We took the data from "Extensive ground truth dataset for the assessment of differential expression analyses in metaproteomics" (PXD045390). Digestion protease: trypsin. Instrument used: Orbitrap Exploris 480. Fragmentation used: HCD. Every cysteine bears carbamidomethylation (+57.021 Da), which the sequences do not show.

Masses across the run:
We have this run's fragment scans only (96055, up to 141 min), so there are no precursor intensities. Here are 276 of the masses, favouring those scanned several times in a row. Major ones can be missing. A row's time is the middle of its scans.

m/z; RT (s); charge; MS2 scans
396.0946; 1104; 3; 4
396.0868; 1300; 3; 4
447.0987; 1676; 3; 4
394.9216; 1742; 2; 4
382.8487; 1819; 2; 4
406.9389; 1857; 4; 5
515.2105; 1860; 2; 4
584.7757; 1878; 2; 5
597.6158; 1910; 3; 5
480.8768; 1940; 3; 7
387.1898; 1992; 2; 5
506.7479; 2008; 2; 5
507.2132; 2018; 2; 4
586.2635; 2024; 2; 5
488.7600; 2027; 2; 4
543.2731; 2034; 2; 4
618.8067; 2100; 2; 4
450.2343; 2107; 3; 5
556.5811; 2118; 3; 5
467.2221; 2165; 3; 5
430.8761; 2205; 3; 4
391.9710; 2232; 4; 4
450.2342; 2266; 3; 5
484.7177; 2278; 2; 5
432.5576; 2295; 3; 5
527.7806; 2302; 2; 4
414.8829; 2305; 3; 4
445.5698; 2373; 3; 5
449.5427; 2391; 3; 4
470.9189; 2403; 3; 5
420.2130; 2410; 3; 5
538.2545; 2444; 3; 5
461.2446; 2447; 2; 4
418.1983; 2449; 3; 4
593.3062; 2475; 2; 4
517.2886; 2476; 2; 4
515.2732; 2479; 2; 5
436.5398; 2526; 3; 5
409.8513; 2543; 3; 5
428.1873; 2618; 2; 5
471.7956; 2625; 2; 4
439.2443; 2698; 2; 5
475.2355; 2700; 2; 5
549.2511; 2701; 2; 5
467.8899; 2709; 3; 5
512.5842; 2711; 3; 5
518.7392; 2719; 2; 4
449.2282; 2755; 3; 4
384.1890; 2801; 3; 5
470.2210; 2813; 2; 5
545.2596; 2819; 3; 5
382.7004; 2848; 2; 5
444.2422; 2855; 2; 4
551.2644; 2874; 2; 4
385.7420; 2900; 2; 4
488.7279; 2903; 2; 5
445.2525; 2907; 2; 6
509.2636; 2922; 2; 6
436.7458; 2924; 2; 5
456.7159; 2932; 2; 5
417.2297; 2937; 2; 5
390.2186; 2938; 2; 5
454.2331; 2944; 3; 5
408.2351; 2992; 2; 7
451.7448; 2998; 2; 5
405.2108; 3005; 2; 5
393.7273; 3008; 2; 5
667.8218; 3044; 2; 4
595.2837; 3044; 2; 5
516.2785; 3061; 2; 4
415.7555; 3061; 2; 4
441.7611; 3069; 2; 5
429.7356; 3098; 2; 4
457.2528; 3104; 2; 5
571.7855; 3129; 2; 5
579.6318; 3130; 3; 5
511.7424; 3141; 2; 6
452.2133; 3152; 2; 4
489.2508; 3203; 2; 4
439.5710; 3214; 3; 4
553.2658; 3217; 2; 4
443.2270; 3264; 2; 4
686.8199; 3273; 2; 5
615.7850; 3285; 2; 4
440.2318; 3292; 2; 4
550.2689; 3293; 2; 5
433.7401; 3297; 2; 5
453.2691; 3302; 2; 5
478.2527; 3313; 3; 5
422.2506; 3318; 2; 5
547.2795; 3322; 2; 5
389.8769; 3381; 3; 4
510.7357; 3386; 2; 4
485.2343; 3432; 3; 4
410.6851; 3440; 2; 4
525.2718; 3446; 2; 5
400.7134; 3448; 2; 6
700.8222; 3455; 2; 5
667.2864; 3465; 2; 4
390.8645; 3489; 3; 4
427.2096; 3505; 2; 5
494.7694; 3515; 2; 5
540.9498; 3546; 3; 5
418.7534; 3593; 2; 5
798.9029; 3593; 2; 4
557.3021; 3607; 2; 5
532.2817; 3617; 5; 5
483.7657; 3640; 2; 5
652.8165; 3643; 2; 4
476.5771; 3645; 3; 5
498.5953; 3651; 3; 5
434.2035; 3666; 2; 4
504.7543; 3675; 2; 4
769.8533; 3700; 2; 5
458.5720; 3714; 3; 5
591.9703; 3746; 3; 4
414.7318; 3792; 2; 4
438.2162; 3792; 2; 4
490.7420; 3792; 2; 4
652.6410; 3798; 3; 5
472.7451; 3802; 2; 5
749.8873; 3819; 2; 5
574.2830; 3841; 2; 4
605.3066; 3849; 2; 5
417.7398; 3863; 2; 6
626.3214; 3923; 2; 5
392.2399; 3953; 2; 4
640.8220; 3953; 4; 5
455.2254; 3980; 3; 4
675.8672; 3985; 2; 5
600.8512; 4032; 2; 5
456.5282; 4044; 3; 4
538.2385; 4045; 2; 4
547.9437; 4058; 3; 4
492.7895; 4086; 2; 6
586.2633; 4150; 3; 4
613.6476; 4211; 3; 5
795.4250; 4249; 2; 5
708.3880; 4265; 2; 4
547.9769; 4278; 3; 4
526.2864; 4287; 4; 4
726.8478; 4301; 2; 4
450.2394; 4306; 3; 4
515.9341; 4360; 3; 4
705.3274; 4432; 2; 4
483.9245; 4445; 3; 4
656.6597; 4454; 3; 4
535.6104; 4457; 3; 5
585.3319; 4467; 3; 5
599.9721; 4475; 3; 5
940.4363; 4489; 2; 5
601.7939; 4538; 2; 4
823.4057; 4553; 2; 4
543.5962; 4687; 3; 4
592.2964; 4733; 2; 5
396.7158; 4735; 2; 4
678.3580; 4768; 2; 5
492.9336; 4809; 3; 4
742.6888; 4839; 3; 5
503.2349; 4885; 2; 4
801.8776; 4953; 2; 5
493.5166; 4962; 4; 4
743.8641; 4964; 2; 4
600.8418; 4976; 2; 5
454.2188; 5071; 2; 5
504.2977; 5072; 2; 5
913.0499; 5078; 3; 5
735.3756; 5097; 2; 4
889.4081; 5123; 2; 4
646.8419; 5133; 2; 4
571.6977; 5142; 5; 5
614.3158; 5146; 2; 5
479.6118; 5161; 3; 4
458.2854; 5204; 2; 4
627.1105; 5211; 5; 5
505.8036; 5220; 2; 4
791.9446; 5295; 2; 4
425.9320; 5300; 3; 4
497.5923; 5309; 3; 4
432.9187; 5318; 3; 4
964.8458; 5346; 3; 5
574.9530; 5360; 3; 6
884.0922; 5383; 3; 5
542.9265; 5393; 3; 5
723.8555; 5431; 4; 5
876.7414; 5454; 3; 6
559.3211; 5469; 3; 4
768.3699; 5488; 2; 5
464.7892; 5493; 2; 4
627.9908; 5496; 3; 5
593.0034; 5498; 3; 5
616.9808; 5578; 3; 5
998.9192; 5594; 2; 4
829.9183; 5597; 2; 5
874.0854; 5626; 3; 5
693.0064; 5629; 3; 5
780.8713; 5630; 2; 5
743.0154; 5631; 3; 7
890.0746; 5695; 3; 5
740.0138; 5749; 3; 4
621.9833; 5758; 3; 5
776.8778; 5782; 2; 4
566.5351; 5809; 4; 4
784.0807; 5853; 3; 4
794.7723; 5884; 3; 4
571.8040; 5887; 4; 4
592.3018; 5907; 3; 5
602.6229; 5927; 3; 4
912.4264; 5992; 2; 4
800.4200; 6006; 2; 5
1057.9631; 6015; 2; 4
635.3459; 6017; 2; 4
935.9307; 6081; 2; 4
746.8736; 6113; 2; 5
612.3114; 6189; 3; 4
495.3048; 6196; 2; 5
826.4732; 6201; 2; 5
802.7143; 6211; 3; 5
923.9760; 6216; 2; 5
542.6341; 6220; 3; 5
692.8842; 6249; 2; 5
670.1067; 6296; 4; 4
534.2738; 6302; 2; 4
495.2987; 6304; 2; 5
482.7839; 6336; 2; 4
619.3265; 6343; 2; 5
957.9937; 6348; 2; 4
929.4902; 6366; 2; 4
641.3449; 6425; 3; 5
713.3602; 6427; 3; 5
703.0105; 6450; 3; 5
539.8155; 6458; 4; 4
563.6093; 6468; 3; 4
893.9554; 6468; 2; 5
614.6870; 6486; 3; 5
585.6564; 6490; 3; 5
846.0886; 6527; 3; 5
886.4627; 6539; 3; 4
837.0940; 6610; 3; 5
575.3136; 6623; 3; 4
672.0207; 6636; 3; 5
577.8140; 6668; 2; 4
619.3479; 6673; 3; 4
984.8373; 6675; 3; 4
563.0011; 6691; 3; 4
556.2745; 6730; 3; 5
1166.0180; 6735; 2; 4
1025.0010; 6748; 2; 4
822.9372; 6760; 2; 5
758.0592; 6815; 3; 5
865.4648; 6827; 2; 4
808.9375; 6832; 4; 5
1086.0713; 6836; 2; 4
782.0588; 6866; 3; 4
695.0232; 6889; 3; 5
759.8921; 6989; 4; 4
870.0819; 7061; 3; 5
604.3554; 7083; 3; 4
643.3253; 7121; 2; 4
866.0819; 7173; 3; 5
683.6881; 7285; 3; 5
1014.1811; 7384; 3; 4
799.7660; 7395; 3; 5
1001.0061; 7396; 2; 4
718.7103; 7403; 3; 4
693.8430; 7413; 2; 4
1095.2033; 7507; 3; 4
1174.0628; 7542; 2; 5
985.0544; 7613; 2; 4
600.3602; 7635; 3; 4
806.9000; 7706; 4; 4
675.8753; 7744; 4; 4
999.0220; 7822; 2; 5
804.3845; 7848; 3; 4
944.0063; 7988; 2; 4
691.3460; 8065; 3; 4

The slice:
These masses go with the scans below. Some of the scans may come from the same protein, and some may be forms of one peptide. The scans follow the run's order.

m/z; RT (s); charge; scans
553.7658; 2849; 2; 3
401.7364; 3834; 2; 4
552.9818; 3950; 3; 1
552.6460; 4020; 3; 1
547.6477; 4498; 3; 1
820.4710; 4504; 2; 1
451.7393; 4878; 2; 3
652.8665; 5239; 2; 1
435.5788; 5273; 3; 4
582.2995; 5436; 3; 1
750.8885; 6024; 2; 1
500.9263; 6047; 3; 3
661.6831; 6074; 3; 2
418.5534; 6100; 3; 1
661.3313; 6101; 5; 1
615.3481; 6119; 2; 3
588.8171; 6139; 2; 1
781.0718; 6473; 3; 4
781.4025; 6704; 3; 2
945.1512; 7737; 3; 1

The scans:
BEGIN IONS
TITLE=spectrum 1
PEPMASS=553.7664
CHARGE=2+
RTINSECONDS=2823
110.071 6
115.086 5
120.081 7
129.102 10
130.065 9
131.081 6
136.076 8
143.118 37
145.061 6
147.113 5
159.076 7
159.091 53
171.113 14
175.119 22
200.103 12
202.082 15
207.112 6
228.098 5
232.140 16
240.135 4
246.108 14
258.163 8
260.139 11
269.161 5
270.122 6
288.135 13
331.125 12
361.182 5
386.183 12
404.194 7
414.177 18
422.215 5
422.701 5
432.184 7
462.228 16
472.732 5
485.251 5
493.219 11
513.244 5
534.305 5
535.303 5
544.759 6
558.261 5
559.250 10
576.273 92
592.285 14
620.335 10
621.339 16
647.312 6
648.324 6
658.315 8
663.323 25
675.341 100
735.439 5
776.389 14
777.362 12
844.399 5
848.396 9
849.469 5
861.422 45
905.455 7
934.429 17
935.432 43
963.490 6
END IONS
Labelled peaks:
y1 +R: 175.119
y2 +G: 232.140
y3 +E: 361.182
y4 +T: 462.228
y5 +N: 576.273
y6 +V: 675.341
y7 +W: 861.422
b2 +SG: 145.061
b3 +T: 246.108
b4 +W: 432.184
y5-H2O: 558.261
y5-NH3: 559.250
y6-NH3: 658.315
y7-NH3: 844.399
y7-NH3^2: 422.701
y8-H2O^2: 472.732
b3-H2O: 228.098
b4-H2O: 414.177
b5-H2O: 513.244
a4: 404.194
precursor-H2O^2: 544.759
internal GT-CO: 131.081
internal GT: 159.076
internal TW-CO: 260.139
internal TW-H2O: 270.122
internal TW: 288.135
imm. W: 159.091
Ranked matches: {"SGTWVNTEGR": "99%"}

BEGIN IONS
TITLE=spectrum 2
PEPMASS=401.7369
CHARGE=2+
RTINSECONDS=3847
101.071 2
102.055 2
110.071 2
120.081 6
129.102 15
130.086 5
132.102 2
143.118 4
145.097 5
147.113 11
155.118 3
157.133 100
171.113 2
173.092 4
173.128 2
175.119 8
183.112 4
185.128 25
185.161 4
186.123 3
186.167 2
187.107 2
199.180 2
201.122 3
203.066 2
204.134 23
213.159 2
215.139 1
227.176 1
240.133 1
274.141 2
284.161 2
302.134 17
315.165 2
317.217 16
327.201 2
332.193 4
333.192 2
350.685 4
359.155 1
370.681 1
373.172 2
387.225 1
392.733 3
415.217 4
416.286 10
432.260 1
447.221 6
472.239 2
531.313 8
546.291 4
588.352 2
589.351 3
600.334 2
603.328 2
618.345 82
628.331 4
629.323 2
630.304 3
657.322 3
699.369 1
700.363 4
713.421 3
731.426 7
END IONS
Labelled peaks:
y1 +K: 147.113
y2 +G: 204.134
y3 +L: 317.217
y4 +V: 416.286
y5 +D: 531.313
y6 +S: 618.345
y7 +L: 731.426
b2 +AL: 185.128
y1-H2O: 129.102
y1-NH3: 130.086
y2-H2O: 186.123
y2-NH3: 187.107
y6-H2O: 600.334
y7-H2O: 713.421
a2: 157.133
precursor-H2O^2: 392.733
internal LG-CO: 143.118
internal LG: 171.113
internal LS-CO: 173.128
internal LS-H2O: 183.112
internal LS: 201.122
internal SD: 203.066
internal VL: 213.159
internal SDV: 302.134
internal LSDV: 415.217
Ranked matches: {"ALSDVLGK": "99%"}

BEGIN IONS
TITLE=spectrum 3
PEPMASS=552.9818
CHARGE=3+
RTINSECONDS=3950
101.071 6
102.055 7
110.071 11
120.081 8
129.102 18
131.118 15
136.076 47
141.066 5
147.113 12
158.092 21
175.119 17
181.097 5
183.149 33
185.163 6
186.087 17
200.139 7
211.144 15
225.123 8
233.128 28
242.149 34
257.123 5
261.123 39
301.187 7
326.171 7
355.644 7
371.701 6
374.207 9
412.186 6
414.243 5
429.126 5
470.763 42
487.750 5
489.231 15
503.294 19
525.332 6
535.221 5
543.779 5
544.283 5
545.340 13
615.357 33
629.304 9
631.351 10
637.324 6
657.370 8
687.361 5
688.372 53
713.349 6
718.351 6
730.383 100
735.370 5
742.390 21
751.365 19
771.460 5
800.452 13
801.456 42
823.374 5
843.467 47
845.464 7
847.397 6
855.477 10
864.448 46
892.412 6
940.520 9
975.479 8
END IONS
Labelled peaks:
y1 +R: 175.119
y5: 503.294
y6 +Q: 631.351
y7 +G: 688.372
y8 +I: 801.456
b2 +NA: 186.087
b3 +A: 257.123
b6 +KPM[+15.9949]: 629.304
b7 +I: 742.390
b7^2: 371.701
b8 +I: 855.477
b5-NH3^2: 233.128
a2: 158.092
internal GAL: 242.149
internal M[+15.9949]II: 374.207
imm. Q: 101.071
Ranked matches: {"NAAKPM[+15.9949]IIIGQGALSR as its M+1 isotope": "90%", "NASKPMIIIGQGALSR as its M+1 isotope": "10%"}
More than one peptide fits the precursor and some of the fragments.

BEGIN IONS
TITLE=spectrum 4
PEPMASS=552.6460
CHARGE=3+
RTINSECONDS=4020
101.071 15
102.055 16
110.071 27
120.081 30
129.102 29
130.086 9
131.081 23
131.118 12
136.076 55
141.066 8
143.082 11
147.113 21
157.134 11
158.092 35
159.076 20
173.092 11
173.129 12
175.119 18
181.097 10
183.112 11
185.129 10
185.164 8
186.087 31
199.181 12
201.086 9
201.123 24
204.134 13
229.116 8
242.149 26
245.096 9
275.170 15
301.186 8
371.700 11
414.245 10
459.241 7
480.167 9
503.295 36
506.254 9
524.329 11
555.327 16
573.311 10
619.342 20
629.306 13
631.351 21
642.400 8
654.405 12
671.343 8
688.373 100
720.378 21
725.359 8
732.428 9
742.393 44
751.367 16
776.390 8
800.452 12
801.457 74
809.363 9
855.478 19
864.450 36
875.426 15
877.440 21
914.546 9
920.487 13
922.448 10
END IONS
Labelled peaks:
y1 +R: 175.119
y5: 503.295
y6 +Q: 631.351
y7 +G: 688.373
y8 +I: 801.457
y9 +I: 914.546
b2 +NA: 186.087
b6: 629.306
b7 +I: 742.393
b7^2: 371.700
b8 +I: 855.478
y7-NH3: 671.343
b7-NH3: 725.359
a2: 158.092
internal GAL: 242.149
imm. Q: 101.071
Ranked matches: {"NASKPMIIIGQGALSR": "75%", "NAAKPM[+15.9949]IIIGQGALSR": "10%"}
More than one peptide fits the precursor and some of the fragments.

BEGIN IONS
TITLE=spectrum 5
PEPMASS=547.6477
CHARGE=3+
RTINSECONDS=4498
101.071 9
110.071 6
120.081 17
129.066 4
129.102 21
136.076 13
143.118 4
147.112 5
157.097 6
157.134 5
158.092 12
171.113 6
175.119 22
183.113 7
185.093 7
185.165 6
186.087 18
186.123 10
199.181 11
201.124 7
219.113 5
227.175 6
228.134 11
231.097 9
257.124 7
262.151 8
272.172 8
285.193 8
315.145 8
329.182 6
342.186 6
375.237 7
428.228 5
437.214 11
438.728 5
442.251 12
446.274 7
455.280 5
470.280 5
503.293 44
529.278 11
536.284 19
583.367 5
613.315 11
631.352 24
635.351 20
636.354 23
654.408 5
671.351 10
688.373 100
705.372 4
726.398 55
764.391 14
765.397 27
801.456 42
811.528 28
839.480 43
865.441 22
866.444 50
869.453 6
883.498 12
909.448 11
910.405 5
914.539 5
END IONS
Labelled peaks:
y1 +R: 175.119
y2 +S: 262.151
y3 +L: 375.237
y4 +A: 446.274
y5 +G: 503.293
y6 +Q: 631.352
y7 +G: 688.373
y8 +I: 801.456
y9 +I: 914.539
b2 +NA: 186.087
b3 +A: 257.124
b6 +KPM: 613.315
b7 +I: 726.398
b8 +I: 839.480
y7-NH3: 671.351
a2: 158.092
internal GA: 129.066
internal IG-CO: 143.118
internal IG: 171.113
internal LS-H2O: 183.113
internal II-CO: 199.181
internal LS: 201.124
internal II: 227.175
internal GALS: 329.182
internal PMI: 342.186
internal KPMI: 470.280
imm. Q: 101.071
Ranked matches: {"NAAKPMIIIGQGALSR as its M+1 isotope": "99%"}

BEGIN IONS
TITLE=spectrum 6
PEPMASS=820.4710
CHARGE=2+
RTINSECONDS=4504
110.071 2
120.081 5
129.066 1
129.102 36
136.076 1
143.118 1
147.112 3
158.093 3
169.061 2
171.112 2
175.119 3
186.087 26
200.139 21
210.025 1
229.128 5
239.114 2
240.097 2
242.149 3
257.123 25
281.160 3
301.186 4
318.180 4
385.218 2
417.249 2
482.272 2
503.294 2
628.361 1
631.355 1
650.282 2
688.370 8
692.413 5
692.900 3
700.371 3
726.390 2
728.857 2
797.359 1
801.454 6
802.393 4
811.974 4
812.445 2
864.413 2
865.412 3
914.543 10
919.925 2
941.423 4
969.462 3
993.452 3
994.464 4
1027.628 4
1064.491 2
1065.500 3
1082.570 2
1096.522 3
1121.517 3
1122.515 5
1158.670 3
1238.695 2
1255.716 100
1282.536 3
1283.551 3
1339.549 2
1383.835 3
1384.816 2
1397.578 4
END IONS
Labelled peaks:
y1 +R: 175.119
y5: 503.294
y6 +Q: 631.355
y7 +G: 688.370
y8 +I: 801.454
y9 +I: 914.543
y10 +I: 1027.628
y11 +M: 1158.670
y12 +P: 1255.716
y12^2: 628.361
y13 +K: 1383.835
y13^2: 692.413
b2 +NA: 186.087
b3 +A: 257.123
b4 +K: 385.218
b5 +P: 482.272
b7 +MI: 726.390
y12-NH3: 1238.695
b2-NH3: 169.061
b3-H2O: 239.114
b3-NH3: 240.097
a2: 158.093
a3: 229.128
internal IG-CO: 143.118
internal IG: 171.112
internal AK: 200.139
Ranked matches: {"NAAKPMIIIGQGALSR": "99%"}
Probable second peptide in the scan: GALDCGAETINEEMK (2+, m/z 819.36): b2 129.066, y1 147.112, b3 242.149, y5 650.282, y7 864.413, y8 993.452, y9 1064.491, y10 1121.517

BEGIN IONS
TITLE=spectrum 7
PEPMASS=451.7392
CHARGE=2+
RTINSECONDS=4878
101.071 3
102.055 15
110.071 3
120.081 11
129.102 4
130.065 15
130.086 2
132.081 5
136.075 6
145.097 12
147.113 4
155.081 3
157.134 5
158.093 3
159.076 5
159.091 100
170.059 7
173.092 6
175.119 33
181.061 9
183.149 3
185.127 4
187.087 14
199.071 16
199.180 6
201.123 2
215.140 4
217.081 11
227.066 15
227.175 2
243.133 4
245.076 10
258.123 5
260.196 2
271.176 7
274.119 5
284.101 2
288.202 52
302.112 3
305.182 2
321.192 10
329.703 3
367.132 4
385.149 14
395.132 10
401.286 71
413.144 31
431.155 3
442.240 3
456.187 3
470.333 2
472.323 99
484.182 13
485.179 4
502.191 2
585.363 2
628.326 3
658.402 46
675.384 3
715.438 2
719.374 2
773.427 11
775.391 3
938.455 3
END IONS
Labelled peaks:
y1 +R: 175.119
y2 +I: 288.202
y3 +I: 401.286
y4 +A: 472.323
y5 +W: 658.402
y5^2: 329.703
y6 +D: 773.427
b2 +ED: 245.076
b3 +W: 431.155
b4 +A: 502.191
y1-NH3: 158.093
y2-NH3: 271.176
y5-NH3^2: 321.192
b2-H2O: 227.066
b3-H2O: 413.144
b4-H2O: 484.182
a1: 102.055
a2: 217.081
internal AI-CO: 157.134
internal AI: 185.127
internal II-CO: 199.180
internal II: 227.175
internal WA: 258.123
internal DW-CO: 274.119
internal DW: 302.112
imm. W: 159.091
Ranked matches: {"EDWAIIR": "98%"}

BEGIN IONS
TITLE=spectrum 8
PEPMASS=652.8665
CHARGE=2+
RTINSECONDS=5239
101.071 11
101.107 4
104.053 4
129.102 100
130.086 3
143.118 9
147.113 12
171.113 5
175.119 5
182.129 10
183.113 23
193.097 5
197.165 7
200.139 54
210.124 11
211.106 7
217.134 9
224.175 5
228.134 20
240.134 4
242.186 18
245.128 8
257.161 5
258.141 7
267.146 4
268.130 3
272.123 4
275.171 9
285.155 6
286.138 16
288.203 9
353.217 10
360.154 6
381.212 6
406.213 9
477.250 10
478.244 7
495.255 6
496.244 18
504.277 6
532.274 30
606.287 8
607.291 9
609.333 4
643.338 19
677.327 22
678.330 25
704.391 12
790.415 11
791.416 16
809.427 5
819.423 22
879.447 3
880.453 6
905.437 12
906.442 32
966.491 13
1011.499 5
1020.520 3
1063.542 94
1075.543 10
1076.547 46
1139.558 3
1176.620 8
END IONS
Labelled peaks:
y1 +R: 175.119
y2 +L: 288.203
y4 +SE: 504.277
y6 +SL: 704.391
y7 +D: 819.423
y8 +F: 966.491
y9 +P: 1063.542
y9^2: 532.274
y10 +L: 1176.620
b2 +KL: 242.186
b2-H2O: 224.175
a1: 101.107
internal PFD: 360.154
Ranked matches: {"KLPFDSLSELR": "99%"}
Probable second peptide in the scan: QVGLDIAEAMQK (2+, m/z 651.84): y1 147.113, b2 228.134, y2 275.171, b3 285.155, y3 406.213, y4 477.250, y5 606.287, y6 677.327, y7 790.415, y8 905.437, y10 1075.543

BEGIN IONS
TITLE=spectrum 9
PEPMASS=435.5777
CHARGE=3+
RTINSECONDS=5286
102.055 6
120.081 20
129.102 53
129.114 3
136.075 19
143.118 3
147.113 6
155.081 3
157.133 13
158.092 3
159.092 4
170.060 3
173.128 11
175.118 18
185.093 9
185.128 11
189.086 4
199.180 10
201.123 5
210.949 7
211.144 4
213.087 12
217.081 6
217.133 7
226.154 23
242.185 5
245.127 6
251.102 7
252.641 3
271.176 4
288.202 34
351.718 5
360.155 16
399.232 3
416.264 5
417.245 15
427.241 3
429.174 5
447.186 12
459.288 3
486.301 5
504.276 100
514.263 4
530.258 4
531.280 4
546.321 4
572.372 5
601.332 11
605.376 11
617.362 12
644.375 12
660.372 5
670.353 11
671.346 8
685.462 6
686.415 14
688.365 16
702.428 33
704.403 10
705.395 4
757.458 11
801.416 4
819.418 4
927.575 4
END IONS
Same neutral mass as scan 8, in a different charge state. Recurring here: scan 8's b2, y1, y2, y4 and y7.
Labelled peaks:
y1 +R: 175.118
y2 +L: 288.202
y3 +E: 417.245
y4 +S: 504.276
y4^2: 252.641
y5 +L: 617.362
y7 +DS: 819.418
b2 +KL: 242.185
b4 +PF: 486.301
b5 +D: 601.332
b6 +S: 688.365
y1-NH3: 158.092
y2-NH3: 271.176
y3-H2O: 399.232
b6-H2O: 670.353
a6: 660.372
internal SL-CO: 173.128
internal SE-CO: 189.086
internal SL: 201.123
internal LP: 211.144
internal SE: 217.081
internal PF-CO: 217.133
internal PF: 245.127
internal PFD: 360.155
internal PFDS: 447.186
imm. E: 102.055
imm. F: 120.081
imm. R: 129.114
Ranked matches: {"KLPFDSLSELR": "99%"}

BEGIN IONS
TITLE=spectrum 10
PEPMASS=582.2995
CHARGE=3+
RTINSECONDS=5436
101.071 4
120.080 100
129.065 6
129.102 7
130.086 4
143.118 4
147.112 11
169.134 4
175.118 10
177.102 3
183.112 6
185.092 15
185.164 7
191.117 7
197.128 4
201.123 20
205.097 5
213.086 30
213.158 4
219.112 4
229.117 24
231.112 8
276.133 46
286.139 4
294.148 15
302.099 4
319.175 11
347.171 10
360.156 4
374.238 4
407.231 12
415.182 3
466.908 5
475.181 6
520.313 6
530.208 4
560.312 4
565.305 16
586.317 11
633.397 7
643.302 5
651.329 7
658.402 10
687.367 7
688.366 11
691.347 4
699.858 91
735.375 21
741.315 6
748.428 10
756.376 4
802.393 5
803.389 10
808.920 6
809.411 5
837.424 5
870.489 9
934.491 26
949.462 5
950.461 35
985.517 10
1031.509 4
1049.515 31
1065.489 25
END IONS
Labelled peaks:
y1 +R: 175.118
y5: 658.402
y9^2: 565.305
y11^2 +GD: 651.329
y12^2 +P: 699.858
y13^2 +A: 735.375
y15^2 +GF: 837.424
b2 +AG: 129.065
b3 +F: 276.133
b4 +A: 347.171
y12-NH3^2: 691.347
a2: 101.071
a4: 319.175
internal GF-CO: 177.102
internal FA-CO: 191.117
internal GF: 205.097
internal FA: 219.112
imm. F: 120.080
Ranked matches: {"AGFAPGDAREDWAIIR": "99%"}
Probable second peptide in the scan: IDGEDLLIM[+15.9949]K (2+, m/z 581.80): y1 147.112, b2 229.117, b3 286.139, y2 294.148, y3 407.231, b4 415.182, y4 520.313, b5 530.208, y5 633.397, y6 748.428, b7 756.376, y8 934.491, y9 1049.515

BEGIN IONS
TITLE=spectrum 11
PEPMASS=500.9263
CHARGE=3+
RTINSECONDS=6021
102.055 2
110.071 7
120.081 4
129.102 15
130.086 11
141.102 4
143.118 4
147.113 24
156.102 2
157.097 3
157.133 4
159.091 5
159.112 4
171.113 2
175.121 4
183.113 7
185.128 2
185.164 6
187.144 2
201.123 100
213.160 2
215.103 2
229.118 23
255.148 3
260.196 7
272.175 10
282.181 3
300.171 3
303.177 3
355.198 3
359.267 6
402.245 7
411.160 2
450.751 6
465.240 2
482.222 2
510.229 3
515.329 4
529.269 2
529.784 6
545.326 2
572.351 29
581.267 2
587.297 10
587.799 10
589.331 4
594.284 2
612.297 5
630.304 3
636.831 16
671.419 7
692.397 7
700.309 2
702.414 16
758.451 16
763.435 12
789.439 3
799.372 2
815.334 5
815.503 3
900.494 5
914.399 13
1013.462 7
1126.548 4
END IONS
Labelled peaks:
y1 +K: 147.113
y2 +L: 260.196
y3 +V: 359.267
y5 +AD: 545.326
y6 +F: 692.397
y7 +A: 763.435
y8 +H: 900.494
y8^2: 450.751
y10^2 +GT: 529.784
y11^2 +D: 587.297
y12^2 +V: 636.831
b2 +DL: 229.118
y1-H2O: 129.102
y1-NH3: 130.086
b5-H2O: 482.222
a2: 201.123
internal LV-CO: 185.164
internal LV: 213.160
internal VD: 215.103
internal DGTH: 411.160
imm. H: 110.071
imm. F: 120.081
y11^2 13C: 587.799
Ranked matches: {"DLVDGTHAFADVLK": "99%"}
Probable second peptide in the scan: ESALQTLSVGLVQR (3+, m/z 500.95): y1 175.121, y2 303.177, y3 402.245, y4 515.329, y5 572.351, b6 630.304, y6 671.419, y7 758.451

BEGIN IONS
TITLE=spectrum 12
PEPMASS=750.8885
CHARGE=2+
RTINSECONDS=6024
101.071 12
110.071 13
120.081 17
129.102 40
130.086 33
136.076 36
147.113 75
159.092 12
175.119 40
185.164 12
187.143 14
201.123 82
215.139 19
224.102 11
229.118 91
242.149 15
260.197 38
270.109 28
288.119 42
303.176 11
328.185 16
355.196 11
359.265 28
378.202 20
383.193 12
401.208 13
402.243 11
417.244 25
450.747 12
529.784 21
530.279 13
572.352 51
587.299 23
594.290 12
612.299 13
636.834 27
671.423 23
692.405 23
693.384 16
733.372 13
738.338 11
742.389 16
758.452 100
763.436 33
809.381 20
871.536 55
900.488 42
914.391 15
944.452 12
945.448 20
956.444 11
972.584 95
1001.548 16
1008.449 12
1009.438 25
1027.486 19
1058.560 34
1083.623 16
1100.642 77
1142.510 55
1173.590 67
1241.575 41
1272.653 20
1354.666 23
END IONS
Same neutral mass as scan 11, at another charge and at about the same time. Recurring here: that scan's y3, y6, y7, y8, y8^2, y10^2, y11^2 and y12^2.
Labelled peaks:
y1 +K: 147.113
y2 +L: 260.197
y3 +V: 359.265
y6 +FAD: 692.405
y7 +A: 763.436
y8 +H: 900.488
y8^2: 450.747
y9 +T: 1001.548
y10 +G: 1058.560
y10^2: 529.784
y11 +D: 1173.590
y11^2: 587.299
y12 +V: 1272.653
y12^2: 636.834
y13^2 +L: 693.384
b2 +DL: 229.118
b3 +V: 328.185
b7: 738.338
b8 +A: 809.381
b9 +F: 956.444
b10 +A: 1027.486
b11 +D: 1142.510
b12 +V: 1241.575
b13 +L: 1354.666
y1-H2O: 129.102
y1-NH3: 130.086
a2: 201.123
imm. H: 110.071
imm. F: 120.081
Ranked matches: {"DLVDGTHAFADVLK": "99%"}
Probable second peptide in the scan: ESALQTLSVGLVQR (2+, m/z 750.92): y1 175.119, b3 288.119, y2 303.176, y3 402.243, y5 572.352, y6 671.423, y7 758.452, y8 871.536, y9 972.584, y10 1100.642

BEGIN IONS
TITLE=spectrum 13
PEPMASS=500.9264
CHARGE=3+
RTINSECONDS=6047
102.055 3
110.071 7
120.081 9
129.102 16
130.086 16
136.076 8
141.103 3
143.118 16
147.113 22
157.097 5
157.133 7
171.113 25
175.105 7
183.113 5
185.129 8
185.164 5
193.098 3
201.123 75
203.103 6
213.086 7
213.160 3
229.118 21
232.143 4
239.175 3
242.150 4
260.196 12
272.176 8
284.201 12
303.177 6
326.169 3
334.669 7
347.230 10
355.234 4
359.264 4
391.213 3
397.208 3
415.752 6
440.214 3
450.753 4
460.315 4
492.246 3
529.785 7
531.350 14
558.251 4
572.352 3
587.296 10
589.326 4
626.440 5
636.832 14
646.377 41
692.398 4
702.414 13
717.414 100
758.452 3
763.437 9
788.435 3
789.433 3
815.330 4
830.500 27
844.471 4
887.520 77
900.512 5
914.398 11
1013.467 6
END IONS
Same precursor as scan 11 and at about the same time. Recurring here: scan 11's y2, y3, y6, y7, y8^2, y10^2, y11^2 and y12^2.
Labelled peaks:
y1 +K: 147.113
y2 +L: 260.196
y3 +V: 359.264
y6 +FAD: 692.398
y7 +A: 763.437
y8^2 +H: 450.753
y10^2 +GT: 529.785
y11^2 +D: 587.296
y12^2 +V: 636.832
b2 +DL: 229.118
y1-H2O: 129.102
y1-NH3: 130.086
a2: 201.123
imm. H: 110.071
imm. F: 120.081
Ranked matches: {"DLVDGTHAFADVLK": "99%"}
Probable second peptide in the scan: LGIADALSLK (2+, m/z 500.80): b2 171.113, y3 347.230, b4 355.234, y4 460.315, y5 531.350, y6 646.377, y7 717.414, y8 830.500, y9 887.520

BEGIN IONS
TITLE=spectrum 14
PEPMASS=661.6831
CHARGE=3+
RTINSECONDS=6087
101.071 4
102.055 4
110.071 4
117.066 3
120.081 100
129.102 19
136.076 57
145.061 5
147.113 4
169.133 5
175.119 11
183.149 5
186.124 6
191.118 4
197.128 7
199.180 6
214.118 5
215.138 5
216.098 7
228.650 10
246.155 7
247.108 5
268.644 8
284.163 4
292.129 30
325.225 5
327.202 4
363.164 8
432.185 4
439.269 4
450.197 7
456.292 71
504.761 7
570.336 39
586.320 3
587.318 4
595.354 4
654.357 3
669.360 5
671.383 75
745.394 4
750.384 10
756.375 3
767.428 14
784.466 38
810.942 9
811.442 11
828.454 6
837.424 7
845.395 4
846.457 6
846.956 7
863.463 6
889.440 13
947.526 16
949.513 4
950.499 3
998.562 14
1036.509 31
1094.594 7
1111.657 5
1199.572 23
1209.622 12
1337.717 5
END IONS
Labelled peaks:
y1 +R: 175.119
y2 +A: 246.155
y4 +PI: 456.292
y4^2: 228.650
y5 +N: 570.336
y6 +T: 671.383
y7 +L: 784.466
y8 +Y: 947.526
y9 +F: 1094.594
y10 +D: 1209.622
y11 +K: 1337.717
y11^2: 669.360
y13^2 +PV: 767.428
y14^2 +S: 810.942
y15^2 +A: 846.457
b2 +SG: 145.061
b3 +F: 292.129
b4 +A: 363.164
b5 +S: 450.197
b9: 889.440
b10 +F: 1036.509
b11 +Y: 1199.572
y4-NH3: 439.269
y6-NH3: 654.357
b5-H2O: 432.185
a2: 117.066
internal PV-CO: 169.133
internal PV: 197.128
internal LT: 215.138
internal TN: 216.098
internal PVK: 325.225
internal PVKDF: 587.318
internal PVKDFY: 750.384
imm. F: 120.081
imm. Y: 136.076
y14^2 13C: 811.442
y15^2 13C: 846.956
Ranked matches: {"SGFASPVKDFYLTNPIAR": "99%"}

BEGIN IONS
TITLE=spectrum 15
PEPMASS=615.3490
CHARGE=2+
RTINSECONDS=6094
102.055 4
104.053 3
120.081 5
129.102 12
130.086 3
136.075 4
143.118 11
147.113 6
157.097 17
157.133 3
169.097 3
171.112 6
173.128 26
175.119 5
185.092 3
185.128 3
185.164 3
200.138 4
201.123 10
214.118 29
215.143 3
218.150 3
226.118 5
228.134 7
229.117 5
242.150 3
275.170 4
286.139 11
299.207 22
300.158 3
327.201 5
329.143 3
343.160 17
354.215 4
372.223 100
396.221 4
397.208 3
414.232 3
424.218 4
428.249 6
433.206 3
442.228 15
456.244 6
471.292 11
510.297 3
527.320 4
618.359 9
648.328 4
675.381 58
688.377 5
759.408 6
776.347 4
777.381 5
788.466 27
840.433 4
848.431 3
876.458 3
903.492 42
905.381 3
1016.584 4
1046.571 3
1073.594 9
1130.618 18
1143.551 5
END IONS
Labelled peaks:
y1 +K: 147.113
y2 +A: 218.150
y3 +G: 275.170
y4 +P: 372.223
y5 +V: 471.292
y6 +F: 618.359
y7 +G: 675.381
y8 +L: 788.466
y9 +D: 903.492
y10 +L: 1016.584
y11 +G: 1073.594
y12 +G: 1130.618
b2 +VG: 157.097
b3 +G: 214.118
b4 +L: 327.201
b5 +D: 442.228
b8 +LGF: 759.408
y1-NH3: 130.086
y2-H2O: 200.138
y2-NH3: 201.123
y4-H2O: 354.215
b5-H2O: 424.218
a2: 129.102
a4: 299.207
a5: 414.232
internal GL-CO: 143.118
internal GL: 171.112
internal PGA: 226.118
internal GGL: 228.134
internal LD: 229.117
internal GLD: 286.139
internal GGLD: 343.160
internal DLGF: 433.206
imm. F: 120.081
Ranked matches: {"VGGLDLGFVPGAK": "99%"}

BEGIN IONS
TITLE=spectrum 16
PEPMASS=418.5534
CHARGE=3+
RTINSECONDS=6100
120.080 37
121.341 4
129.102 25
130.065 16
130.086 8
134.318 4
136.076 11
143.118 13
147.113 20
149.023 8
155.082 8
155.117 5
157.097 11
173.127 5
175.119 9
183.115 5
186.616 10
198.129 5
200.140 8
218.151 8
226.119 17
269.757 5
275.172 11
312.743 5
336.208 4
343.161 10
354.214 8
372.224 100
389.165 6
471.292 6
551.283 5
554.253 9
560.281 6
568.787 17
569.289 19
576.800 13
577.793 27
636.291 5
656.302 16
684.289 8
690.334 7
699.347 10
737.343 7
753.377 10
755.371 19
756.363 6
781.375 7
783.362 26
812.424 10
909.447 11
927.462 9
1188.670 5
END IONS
Labelled peaks: no assignments
Ranked matches: no peptide assigned

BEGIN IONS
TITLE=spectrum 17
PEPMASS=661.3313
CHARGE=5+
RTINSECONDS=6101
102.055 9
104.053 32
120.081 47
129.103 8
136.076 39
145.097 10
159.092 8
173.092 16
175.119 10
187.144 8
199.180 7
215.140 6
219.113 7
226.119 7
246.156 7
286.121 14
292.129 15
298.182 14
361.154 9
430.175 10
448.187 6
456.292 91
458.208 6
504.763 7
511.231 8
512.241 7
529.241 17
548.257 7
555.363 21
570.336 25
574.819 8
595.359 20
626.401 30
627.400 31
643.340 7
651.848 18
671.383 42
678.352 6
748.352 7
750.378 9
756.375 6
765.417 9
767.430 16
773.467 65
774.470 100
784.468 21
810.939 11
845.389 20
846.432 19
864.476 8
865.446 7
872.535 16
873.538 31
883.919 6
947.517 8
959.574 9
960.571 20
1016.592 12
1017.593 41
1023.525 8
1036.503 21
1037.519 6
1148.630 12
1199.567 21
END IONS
Labelled peaks: no assignments
Ranked matches: unknown

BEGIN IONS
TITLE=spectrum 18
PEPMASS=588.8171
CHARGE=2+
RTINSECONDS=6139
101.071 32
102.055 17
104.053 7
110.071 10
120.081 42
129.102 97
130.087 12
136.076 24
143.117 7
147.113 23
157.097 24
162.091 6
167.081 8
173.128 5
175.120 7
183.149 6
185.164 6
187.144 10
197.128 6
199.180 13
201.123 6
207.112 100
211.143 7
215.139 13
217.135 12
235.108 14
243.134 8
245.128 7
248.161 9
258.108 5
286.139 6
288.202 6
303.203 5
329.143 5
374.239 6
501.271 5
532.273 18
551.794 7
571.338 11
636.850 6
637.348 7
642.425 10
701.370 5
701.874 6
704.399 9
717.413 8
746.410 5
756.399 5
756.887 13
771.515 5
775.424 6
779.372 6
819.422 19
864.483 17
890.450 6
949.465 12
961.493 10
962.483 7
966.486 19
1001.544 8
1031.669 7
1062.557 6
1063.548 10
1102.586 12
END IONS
Relative to scan 9, the neutral mass is about 128.09 Da lighter. Recurring here: that scan's y1, y2 and y7.
Labelled peaks:
y1 +R: 175.120
y2 +L: 288.202
y6: 704.399
y7 +D: 819.422
y8 +F: 966.486
y9 +P: 1063.548
y9^2: 532.273
b2 +LP: 211.143
y8-NH3: 949.465
a2: 183.149
imm. E: 102.055
imm. F: 120.081
Ranked matches: {"LPFDSLSELR": "99%"}
Probable second peptide in the scan: SFQEAVTHFETLAGVK (3+, m/z 588.64): y1 147.113, b2 235.108, y3 303.203, y4 374.239, y7 717.413, y8 864.483, y9 1001.544, y10 1102.586

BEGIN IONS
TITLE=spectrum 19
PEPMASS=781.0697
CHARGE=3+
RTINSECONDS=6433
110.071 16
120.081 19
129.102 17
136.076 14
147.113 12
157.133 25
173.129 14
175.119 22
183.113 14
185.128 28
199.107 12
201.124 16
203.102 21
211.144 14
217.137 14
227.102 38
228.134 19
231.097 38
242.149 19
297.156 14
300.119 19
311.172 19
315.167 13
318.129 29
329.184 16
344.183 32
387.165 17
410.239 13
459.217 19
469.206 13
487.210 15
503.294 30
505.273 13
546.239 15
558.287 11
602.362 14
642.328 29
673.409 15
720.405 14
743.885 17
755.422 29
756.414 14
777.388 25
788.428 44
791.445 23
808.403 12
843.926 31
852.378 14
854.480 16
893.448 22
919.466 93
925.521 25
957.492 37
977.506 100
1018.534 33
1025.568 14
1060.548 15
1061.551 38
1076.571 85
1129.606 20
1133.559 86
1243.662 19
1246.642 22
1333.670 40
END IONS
Labelled peaks:
y1 +R: 175.119
y5: 505.273
y6 +H: 642.328
y7 +L: 755.422
y8 +V: 854.480
y9 +A: 925.521
y11 +GF: 1129.606
y12 +N: 1243.662
y14^2 +GW: 743.885
y15^2 +E: 808.403
y16^2 +A: 843.926
y17^2 +V: 893.448
y19^2 +GA: 957.492
b2 +LA: 185.128
b3 +G: 242.149
b4 +S: 329.184
b4-H2O: 311.172
b5-H2O: 410.239
a2: 157.133
internal VGA: 228.134
internal AGSV: 315.167
imm. H: 110.071
imm. F: 120.081
Ranked matches: {"LAGSVGAVAEGWNGFAVLHTAASR": "99%"}

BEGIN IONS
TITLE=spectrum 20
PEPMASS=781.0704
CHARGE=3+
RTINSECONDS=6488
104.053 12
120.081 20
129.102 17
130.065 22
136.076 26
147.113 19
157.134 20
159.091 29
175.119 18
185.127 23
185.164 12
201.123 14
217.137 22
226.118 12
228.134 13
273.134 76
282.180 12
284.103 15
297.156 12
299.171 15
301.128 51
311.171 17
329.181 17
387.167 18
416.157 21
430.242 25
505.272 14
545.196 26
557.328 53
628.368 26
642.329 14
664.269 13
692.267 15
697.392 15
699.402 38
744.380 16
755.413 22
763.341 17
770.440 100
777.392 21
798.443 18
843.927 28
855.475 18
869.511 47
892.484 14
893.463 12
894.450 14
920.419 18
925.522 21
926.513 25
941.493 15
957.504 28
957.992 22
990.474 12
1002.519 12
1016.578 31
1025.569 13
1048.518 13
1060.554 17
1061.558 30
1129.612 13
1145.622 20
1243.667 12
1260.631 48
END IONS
The same precursor as scan 19. Shared peaks include that scan's y5, y6, y7, y9, y11, y12, y16^2 and y17^2.
Labelled peaks:
y1 +R: 175.119
y5: 505.272
y6 +H: 642.329
y7 +L: 755.413
y9 +AV: 925.522
y11 +GF: 1129.612
y12 +N: 1243.667
y16^2: 843.927
y17^2 +V: 893.463
b2 +LA: 185.127
b4 +GS: 329.181
b4-H2O: 311.171
b11-H2O: 894.450
a2: 157.134
internal VGA: 228.134
internal GAVA: 299.171
imm. F: 120.081
imm. W: 159.091
Ranked matches: {"LAGSVGAVAEGWNGFAVLHTAASR": "90%"}
Probable second peptide in the scan: NWDEFVAAAPALEK (2+, m/z 780.89): y1 147.113, b2 301.128, b3 416.157, b4 545.196, y5 557.328, y6 628.368, b5 692.267, y7 699.402, y8 770.440, y9 869.511, y10 1016.578, y11 1145.622

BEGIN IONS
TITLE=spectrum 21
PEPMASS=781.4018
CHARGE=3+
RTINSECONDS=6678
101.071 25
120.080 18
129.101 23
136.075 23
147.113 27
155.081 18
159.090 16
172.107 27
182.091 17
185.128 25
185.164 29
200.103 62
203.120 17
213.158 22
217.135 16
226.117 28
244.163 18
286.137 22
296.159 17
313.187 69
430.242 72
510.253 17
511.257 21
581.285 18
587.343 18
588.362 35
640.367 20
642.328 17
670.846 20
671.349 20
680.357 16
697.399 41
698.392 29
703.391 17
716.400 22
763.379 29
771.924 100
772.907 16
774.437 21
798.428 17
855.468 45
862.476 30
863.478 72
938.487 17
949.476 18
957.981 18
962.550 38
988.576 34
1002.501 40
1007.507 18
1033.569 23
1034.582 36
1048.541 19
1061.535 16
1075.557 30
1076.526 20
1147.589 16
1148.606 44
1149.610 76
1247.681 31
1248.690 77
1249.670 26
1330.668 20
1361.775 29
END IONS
Labelled peaks: no assignments
Ranked matches: no peptide assigned

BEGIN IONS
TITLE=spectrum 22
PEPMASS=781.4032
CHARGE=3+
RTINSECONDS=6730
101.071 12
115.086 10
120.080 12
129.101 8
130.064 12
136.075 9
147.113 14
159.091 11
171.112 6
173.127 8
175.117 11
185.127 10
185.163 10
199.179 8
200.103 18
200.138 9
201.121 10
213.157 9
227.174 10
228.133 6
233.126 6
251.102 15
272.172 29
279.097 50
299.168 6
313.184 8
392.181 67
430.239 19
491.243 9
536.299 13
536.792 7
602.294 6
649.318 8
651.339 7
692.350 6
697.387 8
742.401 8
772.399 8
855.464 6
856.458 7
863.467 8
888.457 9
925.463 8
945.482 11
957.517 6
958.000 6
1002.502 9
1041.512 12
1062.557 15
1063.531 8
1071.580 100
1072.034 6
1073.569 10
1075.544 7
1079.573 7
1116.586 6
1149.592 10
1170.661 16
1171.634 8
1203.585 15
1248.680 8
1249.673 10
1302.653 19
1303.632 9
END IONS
Labelled peaks: no assignments
Ranked matches: no peptide assigned

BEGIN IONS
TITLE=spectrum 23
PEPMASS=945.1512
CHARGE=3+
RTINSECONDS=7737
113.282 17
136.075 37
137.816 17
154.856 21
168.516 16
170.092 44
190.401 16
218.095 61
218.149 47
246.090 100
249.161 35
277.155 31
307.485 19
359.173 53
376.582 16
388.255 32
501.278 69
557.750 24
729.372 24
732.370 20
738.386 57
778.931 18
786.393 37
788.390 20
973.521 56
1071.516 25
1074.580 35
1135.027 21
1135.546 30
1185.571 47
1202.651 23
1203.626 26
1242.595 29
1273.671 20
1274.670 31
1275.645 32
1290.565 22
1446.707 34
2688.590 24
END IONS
Labelled peaks:
y2 +AK: 218.149
y4 +AV: 388.255
y10: 973.521
y11 +T: 1074.580
y12 +E: 1203.626
y13 +A: 1274.670
b2 +LY: 277.155
b11: 1202.651
b13 +DE: 1446.707
a2: 249.161
imm. Y: 136.075
Ranked matches: {"LYAAFPHFAAIDEIAETDSAQIAAVAK": "90%"}

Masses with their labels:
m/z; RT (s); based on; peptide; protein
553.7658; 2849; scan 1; SGTWVNTEGR; nqo3
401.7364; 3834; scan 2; ALSDVLGK; nqo3
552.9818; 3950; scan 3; NAAKPM[+15.9949]IIIGQGALSR as its M+1 isotope; nqo3
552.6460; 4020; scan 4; NASKPMIIIGQGALSR (uncertain); -
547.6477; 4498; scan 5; NAAKPMIIIGQGALSR as its M+1 isotope; nqo3
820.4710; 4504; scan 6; NAAKPMIIIGQGALSR; nqo3
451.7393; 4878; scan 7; EDWAIIR; nqo3
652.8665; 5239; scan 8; KLPFDSLSELR; nqo3
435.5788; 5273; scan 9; KLPFDSLSELR; nqo3
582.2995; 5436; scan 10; AGFAPGDAREDWAIIR; nqo3
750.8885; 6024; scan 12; DLVDGTHAFADVLK; nqo3
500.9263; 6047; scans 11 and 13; DLVDGTHAFADVLK; nqo3
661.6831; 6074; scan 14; SGFASPVKDFYLTNPIAR; nqo3
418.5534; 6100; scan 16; unlabelled; -
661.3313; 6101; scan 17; unlabelled; -
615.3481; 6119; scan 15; VGGLDLGFVPGAK; nqo3
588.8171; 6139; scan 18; LPFDSLSELR; nqo3
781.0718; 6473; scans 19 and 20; LAGSVGAVAEGWNGFAVLHTAASR; nqo3
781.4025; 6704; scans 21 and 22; unlabelled; -
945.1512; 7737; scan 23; LYAAFPHFAAIDEIAETDSAQIAAVAK; nqo3

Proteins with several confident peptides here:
- Scans 1, 2, 3, 5, 6, 7, 8, 9, 10, 11, 12, 13, 14, 15, 18, 19, 20 and 23: 12 peptides of NADH-quinone oxidoreductase (nqo3, Q1MIK8, Rhizobium johnstonii). These scans cover residues 431-460, 473-509, 568-577, 584-618, 621-647 and 655-672 of its 693 residues.